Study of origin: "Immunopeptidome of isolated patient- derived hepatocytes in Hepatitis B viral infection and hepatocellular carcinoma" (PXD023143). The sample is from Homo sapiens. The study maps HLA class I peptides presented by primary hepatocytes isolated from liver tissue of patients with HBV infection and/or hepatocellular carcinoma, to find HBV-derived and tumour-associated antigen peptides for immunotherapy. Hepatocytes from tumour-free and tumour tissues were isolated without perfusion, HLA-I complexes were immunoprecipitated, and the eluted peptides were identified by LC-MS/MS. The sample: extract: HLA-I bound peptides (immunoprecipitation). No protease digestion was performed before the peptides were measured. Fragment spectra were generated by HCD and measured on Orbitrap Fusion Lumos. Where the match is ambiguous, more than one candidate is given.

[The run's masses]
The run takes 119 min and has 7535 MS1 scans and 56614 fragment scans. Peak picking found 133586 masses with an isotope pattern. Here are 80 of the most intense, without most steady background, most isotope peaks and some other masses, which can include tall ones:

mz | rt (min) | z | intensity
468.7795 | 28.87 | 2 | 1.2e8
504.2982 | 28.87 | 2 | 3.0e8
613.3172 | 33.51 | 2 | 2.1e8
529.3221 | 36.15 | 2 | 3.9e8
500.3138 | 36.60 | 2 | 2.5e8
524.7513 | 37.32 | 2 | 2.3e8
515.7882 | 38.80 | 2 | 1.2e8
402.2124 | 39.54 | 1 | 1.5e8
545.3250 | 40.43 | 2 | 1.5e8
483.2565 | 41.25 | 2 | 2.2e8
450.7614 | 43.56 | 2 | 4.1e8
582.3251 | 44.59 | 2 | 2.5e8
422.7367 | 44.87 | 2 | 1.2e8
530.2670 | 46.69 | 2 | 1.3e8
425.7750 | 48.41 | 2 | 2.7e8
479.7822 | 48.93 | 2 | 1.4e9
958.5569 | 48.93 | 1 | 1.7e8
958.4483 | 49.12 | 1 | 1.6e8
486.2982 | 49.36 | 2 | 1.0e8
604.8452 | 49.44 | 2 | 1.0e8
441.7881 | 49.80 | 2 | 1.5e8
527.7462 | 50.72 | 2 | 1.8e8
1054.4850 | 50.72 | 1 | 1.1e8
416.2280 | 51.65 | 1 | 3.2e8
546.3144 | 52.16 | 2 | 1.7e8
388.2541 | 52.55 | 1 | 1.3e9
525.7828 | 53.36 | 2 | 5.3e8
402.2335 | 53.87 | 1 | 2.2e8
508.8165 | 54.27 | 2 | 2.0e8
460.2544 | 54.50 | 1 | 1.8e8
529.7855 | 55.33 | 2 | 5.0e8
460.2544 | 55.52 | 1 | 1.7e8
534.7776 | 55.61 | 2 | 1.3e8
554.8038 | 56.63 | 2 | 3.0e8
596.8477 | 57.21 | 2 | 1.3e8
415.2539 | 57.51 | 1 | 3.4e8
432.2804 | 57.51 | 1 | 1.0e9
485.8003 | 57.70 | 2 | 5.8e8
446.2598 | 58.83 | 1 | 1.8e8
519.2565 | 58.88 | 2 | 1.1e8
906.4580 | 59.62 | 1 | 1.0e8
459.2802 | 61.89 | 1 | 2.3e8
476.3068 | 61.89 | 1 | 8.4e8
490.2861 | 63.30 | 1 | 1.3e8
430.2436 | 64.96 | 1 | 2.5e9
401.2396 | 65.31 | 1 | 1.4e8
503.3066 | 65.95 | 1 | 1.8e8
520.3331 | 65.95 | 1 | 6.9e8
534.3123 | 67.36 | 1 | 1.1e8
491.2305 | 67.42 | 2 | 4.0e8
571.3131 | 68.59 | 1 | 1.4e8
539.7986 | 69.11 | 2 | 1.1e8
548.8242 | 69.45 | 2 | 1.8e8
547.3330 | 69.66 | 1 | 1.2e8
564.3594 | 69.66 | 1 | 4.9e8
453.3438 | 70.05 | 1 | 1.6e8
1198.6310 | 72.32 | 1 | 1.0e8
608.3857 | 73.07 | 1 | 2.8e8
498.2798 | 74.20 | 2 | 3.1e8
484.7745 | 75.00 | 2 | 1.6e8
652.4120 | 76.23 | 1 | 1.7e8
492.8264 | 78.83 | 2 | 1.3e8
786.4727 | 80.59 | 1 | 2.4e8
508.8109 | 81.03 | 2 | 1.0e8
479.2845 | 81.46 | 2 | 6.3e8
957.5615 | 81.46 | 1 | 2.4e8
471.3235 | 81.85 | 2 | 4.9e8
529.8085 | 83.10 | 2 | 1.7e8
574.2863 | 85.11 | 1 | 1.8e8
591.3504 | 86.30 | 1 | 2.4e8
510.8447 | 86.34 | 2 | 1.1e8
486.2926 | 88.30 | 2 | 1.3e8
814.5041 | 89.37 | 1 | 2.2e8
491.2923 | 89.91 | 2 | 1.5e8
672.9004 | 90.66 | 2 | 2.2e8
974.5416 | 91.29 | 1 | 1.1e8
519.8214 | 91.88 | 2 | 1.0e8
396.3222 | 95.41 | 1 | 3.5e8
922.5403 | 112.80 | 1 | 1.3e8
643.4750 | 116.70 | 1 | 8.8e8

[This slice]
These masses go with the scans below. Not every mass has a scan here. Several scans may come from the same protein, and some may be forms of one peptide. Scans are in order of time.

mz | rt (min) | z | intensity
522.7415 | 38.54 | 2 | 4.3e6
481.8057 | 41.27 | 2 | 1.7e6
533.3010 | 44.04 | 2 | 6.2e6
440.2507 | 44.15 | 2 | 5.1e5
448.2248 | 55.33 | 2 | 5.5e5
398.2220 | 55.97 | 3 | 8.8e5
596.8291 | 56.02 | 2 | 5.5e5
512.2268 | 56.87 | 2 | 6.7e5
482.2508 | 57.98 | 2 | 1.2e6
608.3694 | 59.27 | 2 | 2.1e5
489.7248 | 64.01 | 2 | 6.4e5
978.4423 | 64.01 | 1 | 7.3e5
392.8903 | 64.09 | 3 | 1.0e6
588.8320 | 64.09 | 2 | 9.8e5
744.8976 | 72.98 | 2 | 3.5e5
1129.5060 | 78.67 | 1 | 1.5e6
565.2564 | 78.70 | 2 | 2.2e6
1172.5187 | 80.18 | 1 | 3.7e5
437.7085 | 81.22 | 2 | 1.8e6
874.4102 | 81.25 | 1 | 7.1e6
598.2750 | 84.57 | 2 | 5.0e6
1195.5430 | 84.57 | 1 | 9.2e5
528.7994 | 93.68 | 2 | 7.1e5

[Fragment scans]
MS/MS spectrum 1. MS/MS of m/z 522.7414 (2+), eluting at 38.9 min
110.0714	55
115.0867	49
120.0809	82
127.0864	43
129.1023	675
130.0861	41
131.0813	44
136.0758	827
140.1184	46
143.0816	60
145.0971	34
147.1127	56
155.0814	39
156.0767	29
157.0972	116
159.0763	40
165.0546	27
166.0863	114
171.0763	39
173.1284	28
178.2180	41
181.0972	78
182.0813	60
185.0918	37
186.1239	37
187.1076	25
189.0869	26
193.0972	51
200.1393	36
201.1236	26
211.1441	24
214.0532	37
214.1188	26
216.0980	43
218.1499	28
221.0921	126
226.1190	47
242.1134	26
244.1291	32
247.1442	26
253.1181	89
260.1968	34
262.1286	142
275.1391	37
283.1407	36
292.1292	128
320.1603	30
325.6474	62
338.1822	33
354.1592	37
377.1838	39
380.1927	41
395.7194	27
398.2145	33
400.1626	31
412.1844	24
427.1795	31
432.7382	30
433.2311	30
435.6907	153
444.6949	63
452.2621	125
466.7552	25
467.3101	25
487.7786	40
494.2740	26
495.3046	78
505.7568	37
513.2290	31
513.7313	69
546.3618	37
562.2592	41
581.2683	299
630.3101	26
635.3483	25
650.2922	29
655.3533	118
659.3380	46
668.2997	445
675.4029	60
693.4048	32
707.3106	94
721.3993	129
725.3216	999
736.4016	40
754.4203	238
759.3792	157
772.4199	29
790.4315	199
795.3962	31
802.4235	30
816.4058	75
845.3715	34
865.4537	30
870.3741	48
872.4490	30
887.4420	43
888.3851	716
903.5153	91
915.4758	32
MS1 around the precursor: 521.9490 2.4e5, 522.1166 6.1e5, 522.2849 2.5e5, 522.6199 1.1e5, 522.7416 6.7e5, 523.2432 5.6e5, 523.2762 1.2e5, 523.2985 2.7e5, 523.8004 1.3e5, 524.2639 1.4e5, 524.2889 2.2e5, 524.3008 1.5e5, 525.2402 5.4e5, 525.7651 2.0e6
Potential peptides:
1. GVYGSGGERY	near certain, 99%
Fragment matches:
y1: 182.08
y2: 338.18
y5: 581.27
y6: 668.30
y7: 725.32
y8: 888.39
y8++: 444.69
b2: 157.10
b3: 320.16
b4: 377.18
y6-H2O: 650.29
y6-H2O++: 325.65
y7-H2O++: 354.16
y8-H2O: 870.37
y8-H2O++: 435.69
a2: 129.10
parent-H2O++: 513.73
internal YG-CO: 193.10
internal YG: 221.09
imm Y: 136.08

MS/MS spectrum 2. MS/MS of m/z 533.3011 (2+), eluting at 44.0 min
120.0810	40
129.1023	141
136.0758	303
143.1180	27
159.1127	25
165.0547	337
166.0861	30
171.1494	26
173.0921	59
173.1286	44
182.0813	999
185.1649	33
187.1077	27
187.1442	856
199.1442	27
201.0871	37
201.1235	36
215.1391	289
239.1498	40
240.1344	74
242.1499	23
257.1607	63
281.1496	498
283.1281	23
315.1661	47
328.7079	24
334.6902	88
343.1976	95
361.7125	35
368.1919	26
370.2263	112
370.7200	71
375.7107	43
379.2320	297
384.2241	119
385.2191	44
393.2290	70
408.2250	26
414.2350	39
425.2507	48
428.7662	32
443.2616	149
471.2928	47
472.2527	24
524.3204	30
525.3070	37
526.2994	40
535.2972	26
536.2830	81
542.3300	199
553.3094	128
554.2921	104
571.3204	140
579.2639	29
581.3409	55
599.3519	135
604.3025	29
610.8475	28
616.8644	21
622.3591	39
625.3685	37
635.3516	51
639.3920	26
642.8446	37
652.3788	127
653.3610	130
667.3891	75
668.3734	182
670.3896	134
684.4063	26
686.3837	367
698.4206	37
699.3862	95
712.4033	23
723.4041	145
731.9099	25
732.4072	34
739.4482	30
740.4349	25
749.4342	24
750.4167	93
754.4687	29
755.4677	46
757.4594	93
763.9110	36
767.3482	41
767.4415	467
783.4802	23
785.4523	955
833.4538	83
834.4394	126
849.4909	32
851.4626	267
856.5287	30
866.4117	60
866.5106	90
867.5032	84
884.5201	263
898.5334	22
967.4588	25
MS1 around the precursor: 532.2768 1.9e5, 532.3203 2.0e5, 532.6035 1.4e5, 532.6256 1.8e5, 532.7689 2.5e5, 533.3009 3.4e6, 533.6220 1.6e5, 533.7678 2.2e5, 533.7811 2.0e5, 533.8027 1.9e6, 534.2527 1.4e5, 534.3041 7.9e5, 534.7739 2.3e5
Potential peptides:
1. TLQKQSVVY	near certain, 99%
Fragment matches:
y1: 182.08
y2: 281.15
y6: 723.40
y7: 851.46
b2: 215.14
b3: 343.20
b4: 471.29
b5: 599.35
b6: 686.38
b7: 785.45
b7++: 393.23
b8: 884.52
y7-H2O: 833.45
y7-NH3: 834.44
b5-H2O: 581.34
b6-H2O: 668.37
b6-H2O++: 334.69
b7-H2O: 767.44
b7-H2O++: 384.22
b8-H2O: 866.51
a2: 187.14
a7: 757.46
a8: 856.53
internal SV-CO: 159.11
internal VV-CO: 171.15
internal SV: 187.11
internal VV: 199.14
internal LQ: 242.15
internal QK: 257.16
internal QSV: 315.17
internal QKQ: 385.22
internal QSVV: 414.24
internal KQSV: 443.26
internal QKQS: 472.25
imm Y: 136.08

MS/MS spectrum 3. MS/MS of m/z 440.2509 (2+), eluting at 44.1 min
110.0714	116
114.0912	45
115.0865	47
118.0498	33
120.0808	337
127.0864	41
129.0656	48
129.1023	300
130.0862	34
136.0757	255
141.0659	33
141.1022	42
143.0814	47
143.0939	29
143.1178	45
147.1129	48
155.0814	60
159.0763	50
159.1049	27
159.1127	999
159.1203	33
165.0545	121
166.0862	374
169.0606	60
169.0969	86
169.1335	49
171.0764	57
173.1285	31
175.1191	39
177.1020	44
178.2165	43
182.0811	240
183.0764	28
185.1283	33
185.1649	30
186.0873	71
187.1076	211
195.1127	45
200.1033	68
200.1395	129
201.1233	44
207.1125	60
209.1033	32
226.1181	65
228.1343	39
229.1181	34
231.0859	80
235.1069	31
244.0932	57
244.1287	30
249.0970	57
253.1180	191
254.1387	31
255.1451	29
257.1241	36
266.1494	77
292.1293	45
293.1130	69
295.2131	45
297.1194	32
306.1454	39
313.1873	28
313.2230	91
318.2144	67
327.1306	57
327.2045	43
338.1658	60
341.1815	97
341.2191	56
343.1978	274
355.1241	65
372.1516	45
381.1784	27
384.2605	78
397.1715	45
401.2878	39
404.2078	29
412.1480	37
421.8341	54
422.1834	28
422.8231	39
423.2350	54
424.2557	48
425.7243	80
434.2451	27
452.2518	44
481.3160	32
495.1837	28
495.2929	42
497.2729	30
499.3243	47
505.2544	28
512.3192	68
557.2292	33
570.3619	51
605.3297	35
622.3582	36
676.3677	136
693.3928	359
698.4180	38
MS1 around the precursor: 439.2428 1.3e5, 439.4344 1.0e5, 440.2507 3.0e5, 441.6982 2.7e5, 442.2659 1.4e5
Potential peptides:
1. SVAKIAQY	near certain, 99%
Fragment matches:
y1: 182.08
y3: 381.18
y5: 622.36
y6: 693.39
b2: 187.11
b5: 499.32
b6: 570.36
b7: 698.42
y2-H2O: 292.13
y2-NH3: 293.11
y5-NH3: 605.33
y6-NH3: 676.37
b2-H2O: 169.10
b5-H2O: 481.32
a2: 159.11
internal IAQ: 313.19
internal AKI: 313.22
internal AKIA: 384.26
imm Y: 136.08

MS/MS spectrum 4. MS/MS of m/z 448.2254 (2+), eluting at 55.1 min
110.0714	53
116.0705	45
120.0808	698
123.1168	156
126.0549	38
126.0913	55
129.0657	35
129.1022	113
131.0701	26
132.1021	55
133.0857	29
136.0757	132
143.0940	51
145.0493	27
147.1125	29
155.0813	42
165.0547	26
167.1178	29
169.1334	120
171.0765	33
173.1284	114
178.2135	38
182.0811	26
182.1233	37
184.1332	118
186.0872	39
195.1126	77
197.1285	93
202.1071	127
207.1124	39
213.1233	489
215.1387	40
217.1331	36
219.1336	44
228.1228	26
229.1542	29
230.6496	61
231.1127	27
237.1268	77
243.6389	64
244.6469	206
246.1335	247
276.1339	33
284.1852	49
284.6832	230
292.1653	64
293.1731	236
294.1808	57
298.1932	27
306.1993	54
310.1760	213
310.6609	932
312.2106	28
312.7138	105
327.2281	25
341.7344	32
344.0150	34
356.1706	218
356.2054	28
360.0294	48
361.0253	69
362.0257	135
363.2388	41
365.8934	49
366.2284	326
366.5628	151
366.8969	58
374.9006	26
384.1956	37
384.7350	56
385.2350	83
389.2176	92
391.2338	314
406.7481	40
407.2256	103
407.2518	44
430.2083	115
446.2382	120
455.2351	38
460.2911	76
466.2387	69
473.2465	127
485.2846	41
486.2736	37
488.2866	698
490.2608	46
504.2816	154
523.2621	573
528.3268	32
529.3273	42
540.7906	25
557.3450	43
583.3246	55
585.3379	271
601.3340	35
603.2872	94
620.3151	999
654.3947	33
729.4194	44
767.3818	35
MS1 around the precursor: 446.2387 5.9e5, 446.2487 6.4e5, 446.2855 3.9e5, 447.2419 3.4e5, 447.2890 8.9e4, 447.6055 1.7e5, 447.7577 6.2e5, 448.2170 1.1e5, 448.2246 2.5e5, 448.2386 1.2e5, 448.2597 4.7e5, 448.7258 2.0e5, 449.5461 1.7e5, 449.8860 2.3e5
Potential peptides:
1. GAFPGGSRF	very likely, 95%
Fragment matches:
y4: 466.24
y5: 523.26
y6: 620.32
y6++: 310.66
y7: 767.38
y7++: 384.20
b2: 129.07
b3: 276.13
b5: 430.21
y6-NH3: 603.29
internal PGGSR: 455.24
imm F: 120.08

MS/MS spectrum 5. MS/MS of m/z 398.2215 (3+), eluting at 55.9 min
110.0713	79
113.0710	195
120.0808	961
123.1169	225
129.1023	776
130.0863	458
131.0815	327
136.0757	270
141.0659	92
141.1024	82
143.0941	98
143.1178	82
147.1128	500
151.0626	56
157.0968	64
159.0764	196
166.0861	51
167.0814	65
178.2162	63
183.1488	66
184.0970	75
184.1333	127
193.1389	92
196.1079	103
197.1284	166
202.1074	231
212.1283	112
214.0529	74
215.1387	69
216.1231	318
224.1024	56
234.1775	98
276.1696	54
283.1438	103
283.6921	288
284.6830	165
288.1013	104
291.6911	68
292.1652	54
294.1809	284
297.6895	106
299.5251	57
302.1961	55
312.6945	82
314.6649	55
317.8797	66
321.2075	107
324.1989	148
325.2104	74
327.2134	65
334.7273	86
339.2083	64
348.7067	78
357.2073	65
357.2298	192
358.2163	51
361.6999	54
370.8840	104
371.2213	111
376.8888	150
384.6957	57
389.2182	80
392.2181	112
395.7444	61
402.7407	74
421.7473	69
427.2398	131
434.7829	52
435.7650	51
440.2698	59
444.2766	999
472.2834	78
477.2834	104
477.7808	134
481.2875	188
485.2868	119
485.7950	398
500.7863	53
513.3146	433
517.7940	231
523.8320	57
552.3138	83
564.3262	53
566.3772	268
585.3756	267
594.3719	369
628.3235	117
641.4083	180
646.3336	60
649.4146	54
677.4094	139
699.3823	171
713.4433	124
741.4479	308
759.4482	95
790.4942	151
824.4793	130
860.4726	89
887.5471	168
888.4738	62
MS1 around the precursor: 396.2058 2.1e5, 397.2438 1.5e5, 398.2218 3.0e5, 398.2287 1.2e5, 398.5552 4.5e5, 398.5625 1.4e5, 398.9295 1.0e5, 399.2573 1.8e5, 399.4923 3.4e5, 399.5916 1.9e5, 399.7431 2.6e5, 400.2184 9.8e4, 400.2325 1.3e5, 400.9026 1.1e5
Potential peptides:
1. GTM(ox)PLRNIFK	near certain, 99%
Fragment matches:
y1: 147.11
y2: 294.18
y5: 677.41
y5++: 339.21
y6: 790.49
y7: 887.55
y7++: 444.28
y8++: 517.79
b2: 159.08
y1-H2O: 129.10
y1-NH3: 130.09
y2-H2O: 276.17
y7-NH3++: 435.77
y8-CH4SO++: 485.80
b2-H2O: 141.07
b3-H2O: 288.10
b7-H2O++: 384.70
a2: 131.08
parent-CH4SO+++: 376.89
parent-H2O+++: 392.22
internal PLRN: 481.29
internal PLRNI: 594.37
imm F: 120.08

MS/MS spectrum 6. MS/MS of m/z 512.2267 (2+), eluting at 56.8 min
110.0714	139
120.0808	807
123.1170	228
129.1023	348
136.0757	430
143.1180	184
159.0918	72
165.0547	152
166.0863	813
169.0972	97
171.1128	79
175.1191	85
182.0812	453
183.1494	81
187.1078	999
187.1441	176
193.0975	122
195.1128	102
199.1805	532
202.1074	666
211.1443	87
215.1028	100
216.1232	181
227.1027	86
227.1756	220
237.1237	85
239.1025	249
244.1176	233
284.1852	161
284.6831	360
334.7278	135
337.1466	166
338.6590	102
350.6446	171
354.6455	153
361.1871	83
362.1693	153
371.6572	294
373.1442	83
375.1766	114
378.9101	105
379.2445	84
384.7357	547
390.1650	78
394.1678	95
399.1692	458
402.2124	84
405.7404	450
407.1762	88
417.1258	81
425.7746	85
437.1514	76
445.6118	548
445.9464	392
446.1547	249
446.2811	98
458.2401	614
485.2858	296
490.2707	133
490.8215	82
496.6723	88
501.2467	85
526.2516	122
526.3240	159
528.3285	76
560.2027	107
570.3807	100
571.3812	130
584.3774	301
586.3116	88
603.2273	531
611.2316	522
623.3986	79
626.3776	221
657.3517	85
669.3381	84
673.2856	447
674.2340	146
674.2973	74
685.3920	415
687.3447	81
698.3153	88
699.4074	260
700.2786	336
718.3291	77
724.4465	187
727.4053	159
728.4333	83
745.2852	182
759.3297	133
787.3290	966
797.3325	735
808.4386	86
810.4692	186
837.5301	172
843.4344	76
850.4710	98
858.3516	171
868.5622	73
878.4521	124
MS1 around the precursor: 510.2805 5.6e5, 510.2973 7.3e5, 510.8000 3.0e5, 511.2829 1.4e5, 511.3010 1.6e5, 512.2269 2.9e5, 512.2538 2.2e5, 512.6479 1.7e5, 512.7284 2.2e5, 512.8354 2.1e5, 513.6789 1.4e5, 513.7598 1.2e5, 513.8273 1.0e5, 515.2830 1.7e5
Potential peptides:
1. IPAEDM(ox)NAF	near certain, 98%
Fragment matches:
y1: 166.09
y2: 237.12
b2: 211.14
b5: 526.25
b6: 673.29
b7: 787.33
a2: 183.15
a7: 759.33
imm F: 120.08

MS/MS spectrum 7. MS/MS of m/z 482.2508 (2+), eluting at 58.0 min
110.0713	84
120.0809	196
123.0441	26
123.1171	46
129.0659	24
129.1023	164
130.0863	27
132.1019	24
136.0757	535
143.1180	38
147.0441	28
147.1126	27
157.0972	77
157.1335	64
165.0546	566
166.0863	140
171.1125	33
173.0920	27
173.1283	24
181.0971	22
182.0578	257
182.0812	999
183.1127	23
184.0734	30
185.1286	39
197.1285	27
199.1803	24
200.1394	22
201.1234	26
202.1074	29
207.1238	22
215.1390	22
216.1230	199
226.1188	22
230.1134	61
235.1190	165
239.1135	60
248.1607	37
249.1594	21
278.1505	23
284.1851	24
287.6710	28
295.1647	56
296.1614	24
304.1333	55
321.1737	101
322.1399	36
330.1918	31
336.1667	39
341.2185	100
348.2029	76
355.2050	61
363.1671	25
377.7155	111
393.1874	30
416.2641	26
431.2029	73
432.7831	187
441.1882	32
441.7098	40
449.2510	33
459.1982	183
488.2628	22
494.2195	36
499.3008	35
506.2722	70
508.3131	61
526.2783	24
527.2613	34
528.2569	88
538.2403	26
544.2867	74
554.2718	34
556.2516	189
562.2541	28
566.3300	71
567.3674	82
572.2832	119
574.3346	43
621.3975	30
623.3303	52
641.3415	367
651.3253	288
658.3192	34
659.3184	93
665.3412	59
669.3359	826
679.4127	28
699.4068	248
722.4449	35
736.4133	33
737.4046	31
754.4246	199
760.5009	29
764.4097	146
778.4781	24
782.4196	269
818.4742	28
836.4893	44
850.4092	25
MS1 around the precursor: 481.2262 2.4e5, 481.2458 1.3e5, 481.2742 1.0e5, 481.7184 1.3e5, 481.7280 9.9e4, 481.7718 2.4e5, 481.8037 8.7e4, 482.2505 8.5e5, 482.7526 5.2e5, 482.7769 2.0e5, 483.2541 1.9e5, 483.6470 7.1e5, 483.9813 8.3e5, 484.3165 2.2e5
Potential peptides:
1. LPHTGYIY	near certain, 98%
Fragment matches:
y1: 182.08
y2: 295.16
y7: 850.41
b3: 348.20
b4: 449.25
b5: 506.27
b6: 669.34
b7: 782.42
b3-H2O: 330.19
b4-H2O++: 216.12
b5-H2O: 488.26
b6-H2O: 651.33
b7-H2O: 764.41
a6: 641.34
a7: 754.42
internal TGY: 322.14
internal PHT: 336.17
internal PHTG: 393.19
internal HTGY: 459.20
internal PHTGY: 556.25
imm H: 110.07
imm Y: 136.08

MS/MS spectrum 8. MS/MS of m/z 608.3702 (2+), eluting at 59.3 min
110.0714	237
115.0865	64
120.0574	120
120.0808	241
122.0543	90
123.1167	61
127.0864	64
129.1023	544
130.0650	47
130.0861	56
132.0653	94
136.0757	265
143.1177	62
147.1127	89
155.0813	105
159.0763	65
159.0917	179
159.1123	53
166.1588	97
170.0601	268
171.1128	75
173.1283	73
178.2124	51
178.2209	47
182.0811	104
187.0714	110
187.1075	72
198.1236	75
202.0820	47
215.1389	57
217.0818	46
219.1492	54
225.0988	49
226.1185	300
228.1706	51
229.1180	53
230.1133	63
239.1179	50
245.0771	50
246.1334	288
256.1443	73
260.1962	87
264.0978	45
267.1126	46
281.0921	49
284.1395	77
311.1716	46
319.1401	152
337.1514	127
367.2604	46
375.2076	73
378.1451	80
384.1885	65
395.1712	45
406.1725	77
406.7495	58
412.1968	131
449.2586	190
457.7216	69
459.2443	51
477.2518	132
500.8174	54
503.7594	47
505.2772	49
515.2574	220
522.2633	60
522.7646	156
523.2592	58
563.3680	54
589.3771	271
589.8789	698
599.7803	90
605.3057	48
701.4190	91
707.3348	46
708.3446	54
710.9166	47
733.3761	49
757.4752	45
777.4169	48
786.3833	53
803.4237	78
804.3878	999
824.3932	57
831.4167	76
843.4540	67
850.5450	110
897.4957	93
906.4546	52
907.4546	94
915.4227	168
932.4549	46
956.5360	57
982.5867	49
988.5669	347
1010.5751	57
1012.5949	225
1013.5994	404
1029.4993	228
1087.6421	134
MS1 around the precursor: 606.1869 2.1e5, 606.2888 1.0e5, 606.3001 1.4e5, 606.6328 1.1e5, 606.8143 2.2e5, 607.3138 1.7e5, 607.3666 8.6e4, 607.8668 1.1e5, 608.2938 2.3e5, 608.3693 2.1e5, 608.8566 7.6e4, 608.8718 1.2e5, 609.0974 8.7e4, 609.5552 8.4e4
Potential peptides:
1. KVSSIAQEILK	very likely, 90%
Fragment matches:
y1: 147.11
y2: 260.20
y6: 701.42
y9: 988.57
y10: 1087.64
b2: 228.17
b8: 843.45
b9: 956.54
y1-H2O: 129.10
y1-NH3: 130.09

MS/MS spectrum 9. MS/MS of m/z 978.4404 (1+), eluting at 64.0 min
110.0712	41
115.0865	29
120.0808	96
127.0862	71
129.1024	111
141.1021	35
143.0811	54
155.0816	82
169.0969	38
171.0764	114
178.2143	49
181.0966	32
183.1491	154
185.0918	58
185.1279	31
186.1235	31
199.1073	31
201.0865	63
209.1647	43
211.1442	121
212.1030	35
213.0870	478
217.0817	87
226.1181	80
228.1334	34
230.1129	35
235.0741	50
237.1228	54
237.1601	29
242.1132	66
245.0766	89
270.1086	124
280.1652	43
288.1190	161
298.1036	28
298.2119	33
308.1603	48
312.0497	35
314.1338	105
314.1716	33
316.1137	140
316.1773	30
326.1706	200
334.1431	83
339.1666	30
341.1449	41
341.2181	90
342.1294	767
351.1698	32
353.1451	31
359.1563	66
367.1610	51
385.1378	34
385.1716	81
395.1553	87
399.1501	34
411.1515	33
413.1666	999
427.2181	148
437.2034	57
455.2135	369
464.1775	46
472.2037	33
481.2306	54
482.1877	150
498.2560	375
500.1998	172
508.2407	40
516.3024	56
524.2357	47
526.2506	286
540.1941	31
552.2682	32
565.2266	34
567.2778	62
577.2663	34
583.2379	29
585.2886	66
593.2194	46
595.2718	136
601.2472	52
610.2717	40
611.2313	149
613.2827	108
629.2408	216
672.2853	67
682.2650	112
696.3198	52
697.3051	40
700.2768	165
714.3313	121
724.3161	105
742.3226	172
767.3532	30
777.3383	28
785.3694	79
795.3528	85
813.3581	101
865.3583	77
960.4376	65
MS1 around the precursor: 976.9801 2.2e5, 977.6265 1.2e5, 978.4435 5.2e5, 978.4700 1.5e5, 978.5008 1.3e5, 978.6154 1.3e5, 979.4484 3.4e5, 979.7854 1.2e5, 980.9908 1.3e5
Potential peptides:
1. LPDEASEAF	near certain, 99%
Fragment matches:
y2: 237.12
y5: 524.24
y8: 865.36
b2: 211.14
b3: 326.17
b4: 455.21
b5: 526.25
b6: 613.28
b7: 742.32
b8: 813.36
b4-H2O: 437.20
b5-H2O: 508.24
b6-H2O: 595.27
b7-H2O: 724.32
b8-H2O: 795.35
a2: 183.15
a4: 427.22
a5: 498.26
a6: 585.29
a7: 714.33
a8: 785.37
parent-H2O: 960.44
internal EAS-H2O: 270.11
internal EAS: 288.12
internal DEA-H2O: 298.10
internal DEA: 316.11
internal PDE: 342.13
internal ASEA: 359.16
internal PDEA: 413.17
internal PDEAS: 500.20
internal PDEASE: 629.24
imm F: 120.08

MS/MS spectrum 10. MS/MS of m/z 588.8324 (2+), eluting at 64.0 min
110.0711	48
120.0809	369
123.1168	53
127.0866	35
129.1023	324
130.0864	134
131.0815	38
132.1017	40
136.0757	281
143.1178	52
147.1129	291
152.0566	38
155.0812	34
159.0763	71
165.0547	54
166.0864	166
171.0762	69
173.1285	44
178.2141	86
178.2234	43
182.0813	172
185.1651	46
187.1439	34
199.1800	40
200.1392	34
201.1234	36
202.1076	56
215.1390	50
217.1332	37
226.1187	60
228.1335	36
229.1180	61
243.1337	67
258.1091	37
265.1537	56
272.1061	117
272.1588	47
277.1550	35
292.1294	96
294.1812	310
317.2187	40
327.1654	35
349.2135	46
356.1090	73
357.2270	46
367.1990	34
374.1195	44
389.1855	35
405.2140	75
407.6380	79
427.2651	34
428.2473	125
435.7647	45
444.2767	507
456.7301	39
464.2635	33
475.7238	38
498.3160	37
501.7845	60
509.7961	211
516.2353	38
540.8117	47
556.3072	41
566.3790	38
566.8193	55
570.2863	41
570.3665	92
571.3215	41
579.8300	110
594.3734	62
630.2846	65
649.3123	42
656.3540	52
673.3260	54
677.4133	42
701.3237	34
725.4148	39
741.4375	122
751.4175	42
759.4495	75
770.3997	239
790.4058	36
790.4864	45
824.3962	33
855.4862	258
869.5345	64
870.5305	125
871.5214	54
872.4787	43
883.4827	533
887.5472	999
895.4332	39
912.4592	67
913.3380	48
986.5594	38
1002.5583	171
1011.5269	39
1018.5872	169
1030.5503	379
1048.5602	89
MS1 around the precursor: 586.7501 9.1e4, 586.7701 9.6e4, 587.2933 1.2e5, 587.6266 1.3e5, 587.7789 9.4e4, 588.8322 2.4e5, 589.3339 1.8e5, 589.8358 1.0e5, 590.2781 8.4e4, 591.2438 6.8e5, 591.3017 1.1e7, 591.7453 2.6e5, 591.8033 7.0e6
Compared with scan 5, this peptide measures about 15.99 Da lighter. Shared peaks include scan 5's b2, y1, y2, y5, y6, y7 and y7++. Moved by the same mass, divided by the ion's charge: scan 5's y8++ to 509.80.
Potential peptides:
1. GTMPLRNIFK	near certain, 99%
Fragment matches:
y1: 147.11
y2: 294.18
y5: 677.41
y6: 790.49
y7: 887.55
y7++: 444.28
y8: 1018.59
y8++: 509.80
b2: 159.08
b6: 656.35
b7: 770.40
b8: 883.48
b9: 1030.55
y1-H2O: 129.10
y1-NH3: 130.09
y2-NH3: 277.16
y7-NH3++: 435.76
b3-H2O: 272.11
a2: 131.08
a8: 855.49
a9: 1002.56
parent-H2O++: 579.83
internal NI-CO: 200.14
internal NI: 228.13
internal PLRNI: 594.37
internal PLRNIF: 741.44
imm F: 120.08

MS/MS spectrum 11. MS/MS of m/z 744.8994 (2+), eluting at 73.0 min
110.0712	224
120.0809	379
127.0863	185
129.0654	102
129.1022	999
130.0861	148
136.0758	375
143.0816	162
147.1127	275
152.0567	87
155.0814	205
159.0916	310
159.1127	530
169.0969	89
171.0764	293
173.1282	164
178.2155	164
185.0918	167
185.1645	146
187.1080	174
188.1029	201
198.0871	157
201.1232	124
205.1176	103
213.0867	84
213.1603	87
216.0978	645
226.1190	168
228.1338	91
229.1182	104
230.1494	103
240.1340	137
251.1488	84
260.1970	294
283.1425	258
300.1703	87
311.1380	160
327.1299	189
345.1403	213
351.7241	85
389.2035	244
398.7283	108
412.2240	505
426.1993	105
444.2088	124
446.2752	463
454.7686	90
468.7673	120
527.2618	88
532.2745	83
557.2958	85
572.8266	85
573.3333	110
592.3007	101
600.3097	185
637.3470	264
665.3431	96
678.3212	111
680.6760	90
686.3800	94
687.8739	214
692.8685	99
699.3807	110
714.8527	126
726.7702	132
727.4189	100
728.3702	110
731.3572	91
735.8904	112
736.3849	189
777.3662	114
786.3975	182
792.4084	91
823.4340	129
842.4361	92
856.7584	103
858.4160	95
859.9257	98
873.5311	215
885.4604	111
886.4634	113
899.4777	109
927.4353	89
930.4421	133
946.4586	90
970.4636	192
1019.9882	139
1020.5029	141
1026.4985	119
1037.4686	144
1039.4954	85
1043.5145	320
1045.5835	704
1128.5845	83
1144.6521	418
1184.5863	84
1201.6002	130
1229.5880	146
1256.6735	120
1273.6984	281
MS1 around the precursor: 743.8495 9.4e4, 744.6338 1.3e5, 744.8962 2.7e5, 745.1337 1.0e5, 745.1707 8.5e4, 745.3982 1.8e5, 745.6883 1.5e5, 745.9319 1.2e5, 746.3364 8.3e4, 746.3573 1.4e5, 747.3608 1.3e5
Potential peptides:
1. NTEVGDKWIWLK	near certain, 99%
Fragment matches:
y1: 147.11
y2: 260.20
y3: 446.28
y6: 873.53
y8: 1045.58
y9: 1144.65
y9++: 572.83
y10: 1273.70
y10++: 637.35
y11++: 687.87
b2: 216.10
b3: 345.14
b4: 444.21
b9: 1043.51
b10: 1229.59
y1-H2O: 129.10
y1-NH3: 130.09
y10-NH3: 1256.67
b2-H2O: 198.09
b3-H2O: 327.13
b4-H2O: 426.20
a2: 188.10
a10: 1201.60
parent-H2O++: 735.89
parent-NH3++: 736.38
imm W: 159.09
y9++ M+1: 573.33

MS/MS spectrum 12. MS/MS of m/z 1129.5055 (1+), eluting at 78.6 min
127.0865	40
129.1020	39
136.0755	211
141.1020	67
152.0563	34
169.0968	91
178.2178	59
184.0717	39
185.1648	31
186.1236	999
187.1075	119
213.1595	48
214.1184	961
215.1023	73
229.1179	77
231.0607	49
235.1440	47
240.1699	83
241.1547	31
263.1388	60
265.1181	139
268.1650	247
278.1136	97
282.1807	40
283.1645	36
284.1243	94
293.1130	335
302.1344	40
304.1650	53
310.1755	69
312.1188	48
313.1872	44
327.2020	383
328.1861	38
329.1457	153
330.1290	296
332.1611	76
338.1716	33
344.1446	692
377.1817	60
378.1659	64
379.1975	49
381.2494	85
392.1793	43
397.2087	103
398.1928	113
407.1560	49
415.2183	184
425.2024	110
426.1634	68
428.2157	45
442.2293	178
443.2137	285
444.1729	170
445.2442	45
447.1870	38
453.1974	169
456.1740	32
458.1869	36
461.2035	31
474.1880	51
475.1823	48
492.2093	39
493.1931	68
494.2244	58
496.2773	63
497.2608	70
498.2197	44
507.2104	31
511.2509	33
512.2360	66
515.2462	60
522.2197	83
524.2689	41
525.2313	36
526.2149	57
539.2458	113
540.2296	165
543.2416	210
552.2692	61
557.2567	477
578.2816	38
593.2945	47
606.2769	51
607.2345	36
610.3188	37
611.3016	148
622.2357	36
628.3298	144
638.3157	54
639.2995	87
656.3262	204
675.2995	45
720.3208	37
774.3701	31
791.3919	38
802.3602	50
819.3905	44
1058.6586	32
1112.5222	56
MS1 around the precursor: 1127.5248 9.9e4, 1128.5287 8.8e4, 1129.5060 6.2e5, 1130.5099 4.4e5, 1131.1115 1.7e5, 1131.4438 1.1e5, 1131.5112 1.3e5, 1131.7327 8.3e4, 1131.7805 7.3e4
Potential peptides:
1. NVLDDVYEY	near certain, 99%
Fragment matches:
y3: 474.19
b2: 214.12
b3: 327.20
b4: 442.23
b5: 557.26
b6: 656.33
b7: 819.39
y2-H2O: 293.11
y3-H2O: 456.17
b4-NH3: 425.20
b5-H2O: 539.25
b5-NH3: 540.23
b6-H2O: 638.32
b6-NH3: 639.30
b7-NH3: 802.36
a2: 186.12
a6: 628.33
a7: 791.39
internal VLD: 328.19
internal DDV: 330.13
internal LDD: 344.14
internal DVY: 378.17
internal VYE: 392.18
internal VLDD: 443.21
internal DDVY: 493.19
internal DVYE: 507.21
imm Y: 136.08

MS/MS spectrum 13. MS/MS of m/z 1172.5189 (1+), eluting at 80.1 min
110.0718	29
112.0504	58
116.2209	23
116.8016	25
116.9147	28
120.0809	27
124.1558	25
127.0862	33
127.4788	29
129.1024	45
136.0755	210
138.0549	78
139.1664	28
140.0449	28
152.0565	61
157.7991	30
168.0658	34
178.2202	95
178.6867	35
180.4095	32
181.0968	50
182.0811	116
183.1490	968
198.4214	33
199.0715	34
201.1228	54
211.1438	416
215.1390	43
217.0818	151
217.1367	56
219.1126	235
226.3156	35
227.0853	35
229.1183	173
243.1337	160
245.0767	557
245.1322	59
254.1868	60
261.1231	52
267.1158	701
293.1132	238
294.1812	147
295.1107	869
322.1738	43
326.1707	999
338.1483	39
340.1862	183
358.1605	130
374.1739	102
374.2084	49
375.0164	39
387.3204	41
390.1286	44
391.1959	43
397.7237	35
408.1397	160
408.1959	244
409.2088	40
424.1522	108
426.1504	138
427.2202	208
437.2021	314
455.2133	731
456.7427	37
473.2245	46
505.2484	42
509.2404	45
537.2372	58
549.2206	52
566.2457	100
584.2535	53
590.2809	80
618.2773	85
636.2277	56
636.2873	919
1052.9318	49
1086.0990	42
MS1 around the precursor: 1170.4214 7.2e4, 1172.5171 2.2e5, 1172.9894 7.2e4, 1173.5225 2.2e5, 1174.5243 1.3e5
Potential peptides:
1. YMIEPIDEY	near certain, 99%
Fragment matches:
y1: 182.08
y3: 426.15
y5: 636.29
b2: 295.11
b3: 408.20
b4: 537.24
y2-H2O: 293.11
y3-H2O: 408.14
y5-H2O: 618.28
a2: 267.12
a4: 509.24
internal IEP-H2O: 322.17
internal PID: 326.17
internal IEP: 340.19
internal IDE: 358.16
internal MIE: 374.17
internal EPID: 455.21
imm Y: 136.08

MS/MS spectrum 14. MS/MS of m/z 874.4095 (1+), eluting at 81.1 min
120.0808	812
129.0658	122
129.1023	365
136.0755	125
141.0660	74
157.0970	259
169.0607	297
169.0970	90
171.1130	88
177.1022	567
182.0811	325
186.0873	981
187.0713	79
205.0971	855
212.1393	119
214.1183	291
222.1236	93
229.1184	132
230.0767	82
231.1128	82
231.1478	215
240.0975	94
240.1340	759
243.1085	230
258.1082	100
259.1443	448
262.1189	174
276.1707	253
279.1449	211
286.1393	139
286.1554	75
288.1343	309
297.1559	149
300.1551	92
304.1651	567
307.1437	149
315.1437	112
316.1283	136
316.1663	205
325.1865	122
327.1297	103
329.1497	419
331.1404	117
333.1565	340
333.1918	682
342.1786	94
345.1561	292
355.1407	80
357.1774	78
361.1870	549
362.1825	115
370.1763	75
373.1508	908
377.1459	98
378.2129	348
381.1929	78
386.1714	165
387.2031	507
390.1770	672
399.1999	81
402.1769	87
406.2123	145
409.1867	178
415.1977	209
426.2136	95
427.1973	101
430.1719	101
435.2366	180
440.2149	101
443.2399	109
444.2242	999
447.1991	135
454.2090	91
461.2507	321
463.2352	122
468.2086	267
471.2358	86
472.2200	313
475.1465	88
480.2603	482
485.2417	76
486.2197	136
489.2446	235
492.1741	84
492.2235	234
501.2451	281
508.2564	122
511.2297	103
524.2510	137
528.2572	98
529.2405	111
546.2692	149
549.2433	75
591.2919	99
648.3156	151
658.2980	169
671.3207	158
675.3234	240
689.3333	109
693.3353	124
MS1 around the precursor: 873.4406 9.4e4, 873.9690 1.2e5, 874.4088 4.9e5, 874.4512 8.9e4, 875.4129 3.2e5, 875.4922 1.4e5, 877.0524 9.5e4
Potential peptides:
1. GQFGVGFY	near certain, 99%
Fragment matches:
y1: 182.08
y2: 329.15
y3: 386.17
y4: 485.24
y6: 689.33
b2: 186.09
b3: 333.16
b4: 390.18
b5: 489.24
b6: 546.27
b7: 693.34
b4-NH3: 373.15
b5-H2O: 471.24
b5-NH3: 472.22
b6-H2O: 528.26
b6-NH3: 529.24
b7-H2O: 675.32
a4: 362.18
a5: 461.25
internal GVG: 214.12
internal FGV: 304.17
internal FGVG: 361.19
imm F: 120.08
imm Y: 136.08

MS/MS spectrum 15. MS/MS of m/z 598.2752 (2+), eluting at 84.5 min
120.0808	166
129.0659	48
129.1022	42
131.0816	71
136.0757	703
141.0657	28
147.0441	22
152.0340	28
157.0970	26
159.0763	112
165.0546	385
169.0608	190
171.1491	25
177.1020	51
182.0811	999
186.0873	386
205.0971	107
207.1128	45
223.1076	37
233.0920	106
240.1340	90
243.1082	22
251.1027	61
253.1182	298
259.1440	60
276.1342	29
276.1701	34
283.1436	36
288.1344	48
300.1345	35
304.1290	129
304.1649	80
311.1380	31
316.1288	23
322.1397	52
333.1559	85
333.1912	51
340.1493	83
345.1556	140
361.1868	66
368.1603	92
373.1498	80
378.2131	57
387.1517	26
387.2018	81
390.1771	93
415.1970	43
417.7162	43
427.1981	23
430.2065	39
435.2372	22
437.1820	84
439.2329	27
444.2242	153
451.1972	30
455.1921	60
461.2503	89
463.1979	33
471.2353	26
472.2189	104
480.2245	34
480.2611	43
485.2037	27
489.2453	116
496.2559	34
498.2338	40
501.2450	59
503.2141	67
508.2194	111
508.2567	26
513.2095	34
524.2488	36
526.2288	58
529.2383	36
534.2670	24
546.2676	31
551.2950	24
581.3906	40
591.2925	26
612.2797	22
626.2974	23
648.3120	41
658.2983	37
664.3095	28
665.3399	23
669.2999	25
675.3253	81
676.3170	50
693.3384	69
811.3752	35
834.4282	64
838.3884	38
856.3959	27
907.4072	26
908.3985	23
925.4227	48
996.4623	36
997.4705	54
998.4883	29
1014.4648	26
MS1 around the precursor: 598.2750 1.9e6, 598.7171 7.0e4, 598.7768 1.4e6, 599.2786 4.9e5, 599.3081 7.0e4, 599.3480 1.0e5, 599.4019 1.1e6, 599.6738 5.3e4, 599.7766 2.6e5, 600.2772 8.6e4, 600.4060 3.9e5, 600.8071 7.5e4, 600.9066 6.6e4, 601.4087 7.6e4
Relative to scan 14, this peptide measures about 321.13 Da heavier. Shared peaks include scan 14's b2, b3, b4, b5, b6, b7 and y1.
Potential peptides:
1. GQFGVGFYSAY	near certain, 99%
Fragment matches:
y1: 182.08
y2: 253.12
y3: 340.15
y4: 503.21
b2: 186.09
b3: 333.16
b4: 390.18
b5: 489.25
b6: 546.27
b7: 693.34
b8: 856.40
b10: 1014.46
y3-H2O: 322.14
y4-H2O: 485.20
b2-NH3: 169.06
b3-NH3: 316.13
b4-NH3: 373.15
b5-H2O: 471.24
b5-NH3: 472.22
b6-NH3: 529.24
b7-H2O: 675.33
b8-H2O: 838.39
b9-H2O: 925.42
b10-H2O: 996.46
a5: 461.25
a7: 665.34
internal GV-CO: 129.10
internal SA-CO: 131.08
internal SA-H2O: 141.07
internal GV: 157.10
internal SA: 159.08
internal FG-CO: 177.10
internal FG: 205.10
internal YS-CO: 223.11
internal YS-H2O: 233.09
internal YS: 251.10
internal QF: 276.13
internal FY-CO: 283.14
internal FGV: 304.16
internal FY: 311.14
internal FGVG: 361.19
internal GFY: 368.16
internal GFYS: 455.19
imm F: 120.08
imm Y: 136.08

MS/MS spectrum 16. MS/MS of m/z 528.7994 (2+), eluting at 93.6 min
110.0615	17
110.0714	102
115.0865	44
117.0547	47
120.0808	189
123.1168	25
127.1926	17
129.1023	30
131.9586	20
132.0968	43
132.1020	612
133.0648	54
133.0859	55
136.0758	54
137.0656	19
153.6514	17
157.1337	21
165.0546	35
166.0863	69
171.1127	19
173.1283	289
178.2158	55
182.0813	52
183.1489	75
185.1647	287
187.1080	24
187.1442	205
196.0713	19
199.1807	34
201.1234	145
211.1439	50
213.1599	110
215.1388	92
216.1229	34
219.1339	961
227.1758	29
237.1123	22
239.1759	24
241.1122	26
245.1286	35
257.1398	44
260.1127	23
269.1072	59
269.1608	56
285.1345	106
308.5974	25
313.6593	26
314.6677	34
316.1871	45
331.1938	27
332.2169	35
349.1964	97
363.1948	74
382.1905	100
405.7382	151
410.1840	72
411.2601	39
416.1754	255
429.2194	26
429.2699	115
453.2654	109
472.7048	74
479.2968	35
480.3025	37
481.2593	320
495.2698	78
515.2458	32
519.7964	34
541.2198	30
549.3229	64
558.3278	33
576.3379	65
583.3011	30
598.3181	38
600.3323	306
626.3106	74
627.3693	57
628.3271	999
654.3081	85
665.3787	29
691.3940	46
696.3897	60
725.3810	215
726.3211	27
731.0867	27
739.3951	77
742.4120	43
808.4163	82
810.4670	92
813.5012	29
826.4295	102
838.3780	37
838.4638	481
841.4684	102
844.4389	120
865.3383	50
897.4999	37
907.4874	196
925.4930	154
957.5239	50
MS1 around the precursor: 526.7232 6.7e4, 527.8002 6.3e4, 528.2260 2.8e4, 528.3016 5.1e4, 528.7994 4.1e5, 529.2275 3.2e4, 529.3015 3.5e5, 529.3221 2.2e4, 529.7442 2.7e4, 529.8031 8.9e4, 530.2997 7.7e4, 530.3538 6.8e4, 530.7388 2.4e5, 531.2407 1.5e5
Potential peptides:
1. VLMHFPLSL	near certain, 99%
Fragment matches:
y1: 132.10
y2: 219.13
y3: 332.22
y4: 429.27
y5: 576.34
y7: 844.44
y8: 957.52
b2: 213.16
b4: 481.26
b5: 628.33
b5++: 314.67
b6: 725.38
b6++: 363.19
b7: 838.46
b8: 925.49
y2-H2O: 201.12
y4-H2O: 411.26
y5-H2O: 558.33
y7-H2O: 826.43
b8-H2O: 907.49
a2: 185.16
a4: 453.27
a5: 600.33
a7: 810.47
a8: 897.50
parent-H2O++: 519.80
internal PL-CO: 183.15
internal PL: 211.14
internal MH-CO: 241.11
internal FP: 245.13
internal HF-CO: 257.14
internal MH: 269.11
internal HF: 285.13
internal LMH: 382.19
internal MHF: 416.18
internal HFPL: 495.27
imm H: 110.07
imm F: 120.08

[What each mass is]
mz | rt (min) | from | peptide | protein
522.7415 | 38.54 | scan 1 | GVYGSGGERY | AKAP8L
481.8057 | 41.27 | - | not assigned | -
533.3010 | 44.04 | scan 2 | TLQKQSVVY | PRPF31
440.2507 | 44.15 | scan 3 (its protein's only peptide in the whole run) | SVAKIAQY | NUP54 (rests on one peptide)
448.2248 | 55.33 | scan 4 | GAFPGGSRF | AKAP8L
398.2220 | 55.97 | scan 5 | GTM(ox)PLRNIFK | TECR
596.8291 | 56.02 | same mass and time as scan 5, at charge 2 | GTM(ox)PLRNIFK | TECR
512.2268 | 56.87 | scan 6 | IPAEDM(ox)NAF | HTT
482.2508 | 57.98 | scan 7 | LPHTGYIY | PRPF31
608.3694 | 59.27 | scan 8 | KVSSIAQEILK | RAPGEF5
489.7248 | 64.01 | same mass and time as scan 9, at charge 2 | LPDEASEAF | HTT
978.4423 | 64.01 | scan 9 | LPDEASEAF | HTT
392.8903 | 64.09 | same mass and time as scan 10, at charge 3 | GTMPLRNIFK | TECR
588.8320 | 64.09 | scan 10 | GTMPLRNIFK | TECR
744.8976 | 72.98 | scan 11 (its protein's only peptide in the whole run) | NTEVGDKWIWLK | NDUFA10 (rests on one peptide)
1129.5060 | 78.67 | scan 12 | NVLDDVYEY | RAPGEF5
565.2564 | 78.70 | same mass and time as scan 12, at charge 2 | NVLDDVYEY | RAPGEF5
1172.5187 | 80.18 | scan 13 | YMIEPIDEY | HSP90AA1
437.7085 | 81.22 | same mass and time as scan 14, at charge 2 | GQFGVGFY | HSP90AA1 (or a close relative)
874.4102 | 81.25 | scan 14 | GQFGVGFY | HSP90AA1 (or a close relative)
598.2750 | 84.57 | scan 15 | GQFGVGFYSAY | HSP90AA1 (or a close relative)
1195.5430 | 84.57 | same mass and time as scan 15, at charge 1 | GQFGVGFYSAY | HSP90AA1 (or a close relative)
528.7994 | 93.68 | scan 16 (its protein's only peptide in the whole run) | VLMHFPLSL | APOF (rests on one peptide)

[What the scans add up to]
- Scans 1 and 4: 2 peptides of A-kinase anchor protein 8-like (AKAP8L, Q9ULX6). These scans cover residues 113-122 and 240-248 of its 646 residues.
- Scans 2 and 7: 2 peptides of U4/U6 small nuclear ribonucleoprotein Prp31 (PRPF31, Q8WWY3). These scans cover residues 268-275 and 427-435 of its 499 residues.
- Scans 6 and 9: 2 peptides of Huntingtin (HTT, P42858). These scans cover residues 609-617 and 2126-2134 of its 3142 residues.
- Scans 8 and 12: 2 peptides of Rap guanine nucleotide exchange factor 5 (RAPGEF5, Q92565). These scans cover residues 178-186 and 260-270 of its 580 residues.
- Scans 13, 14 and 15: 3 peptides of Heat shock protein HSP 90-alpha (HSP90AA1, P07900). These scans cover residues 132-142 and 520-528 of its 732 residues. 2 of the peptides could also come from a close relative.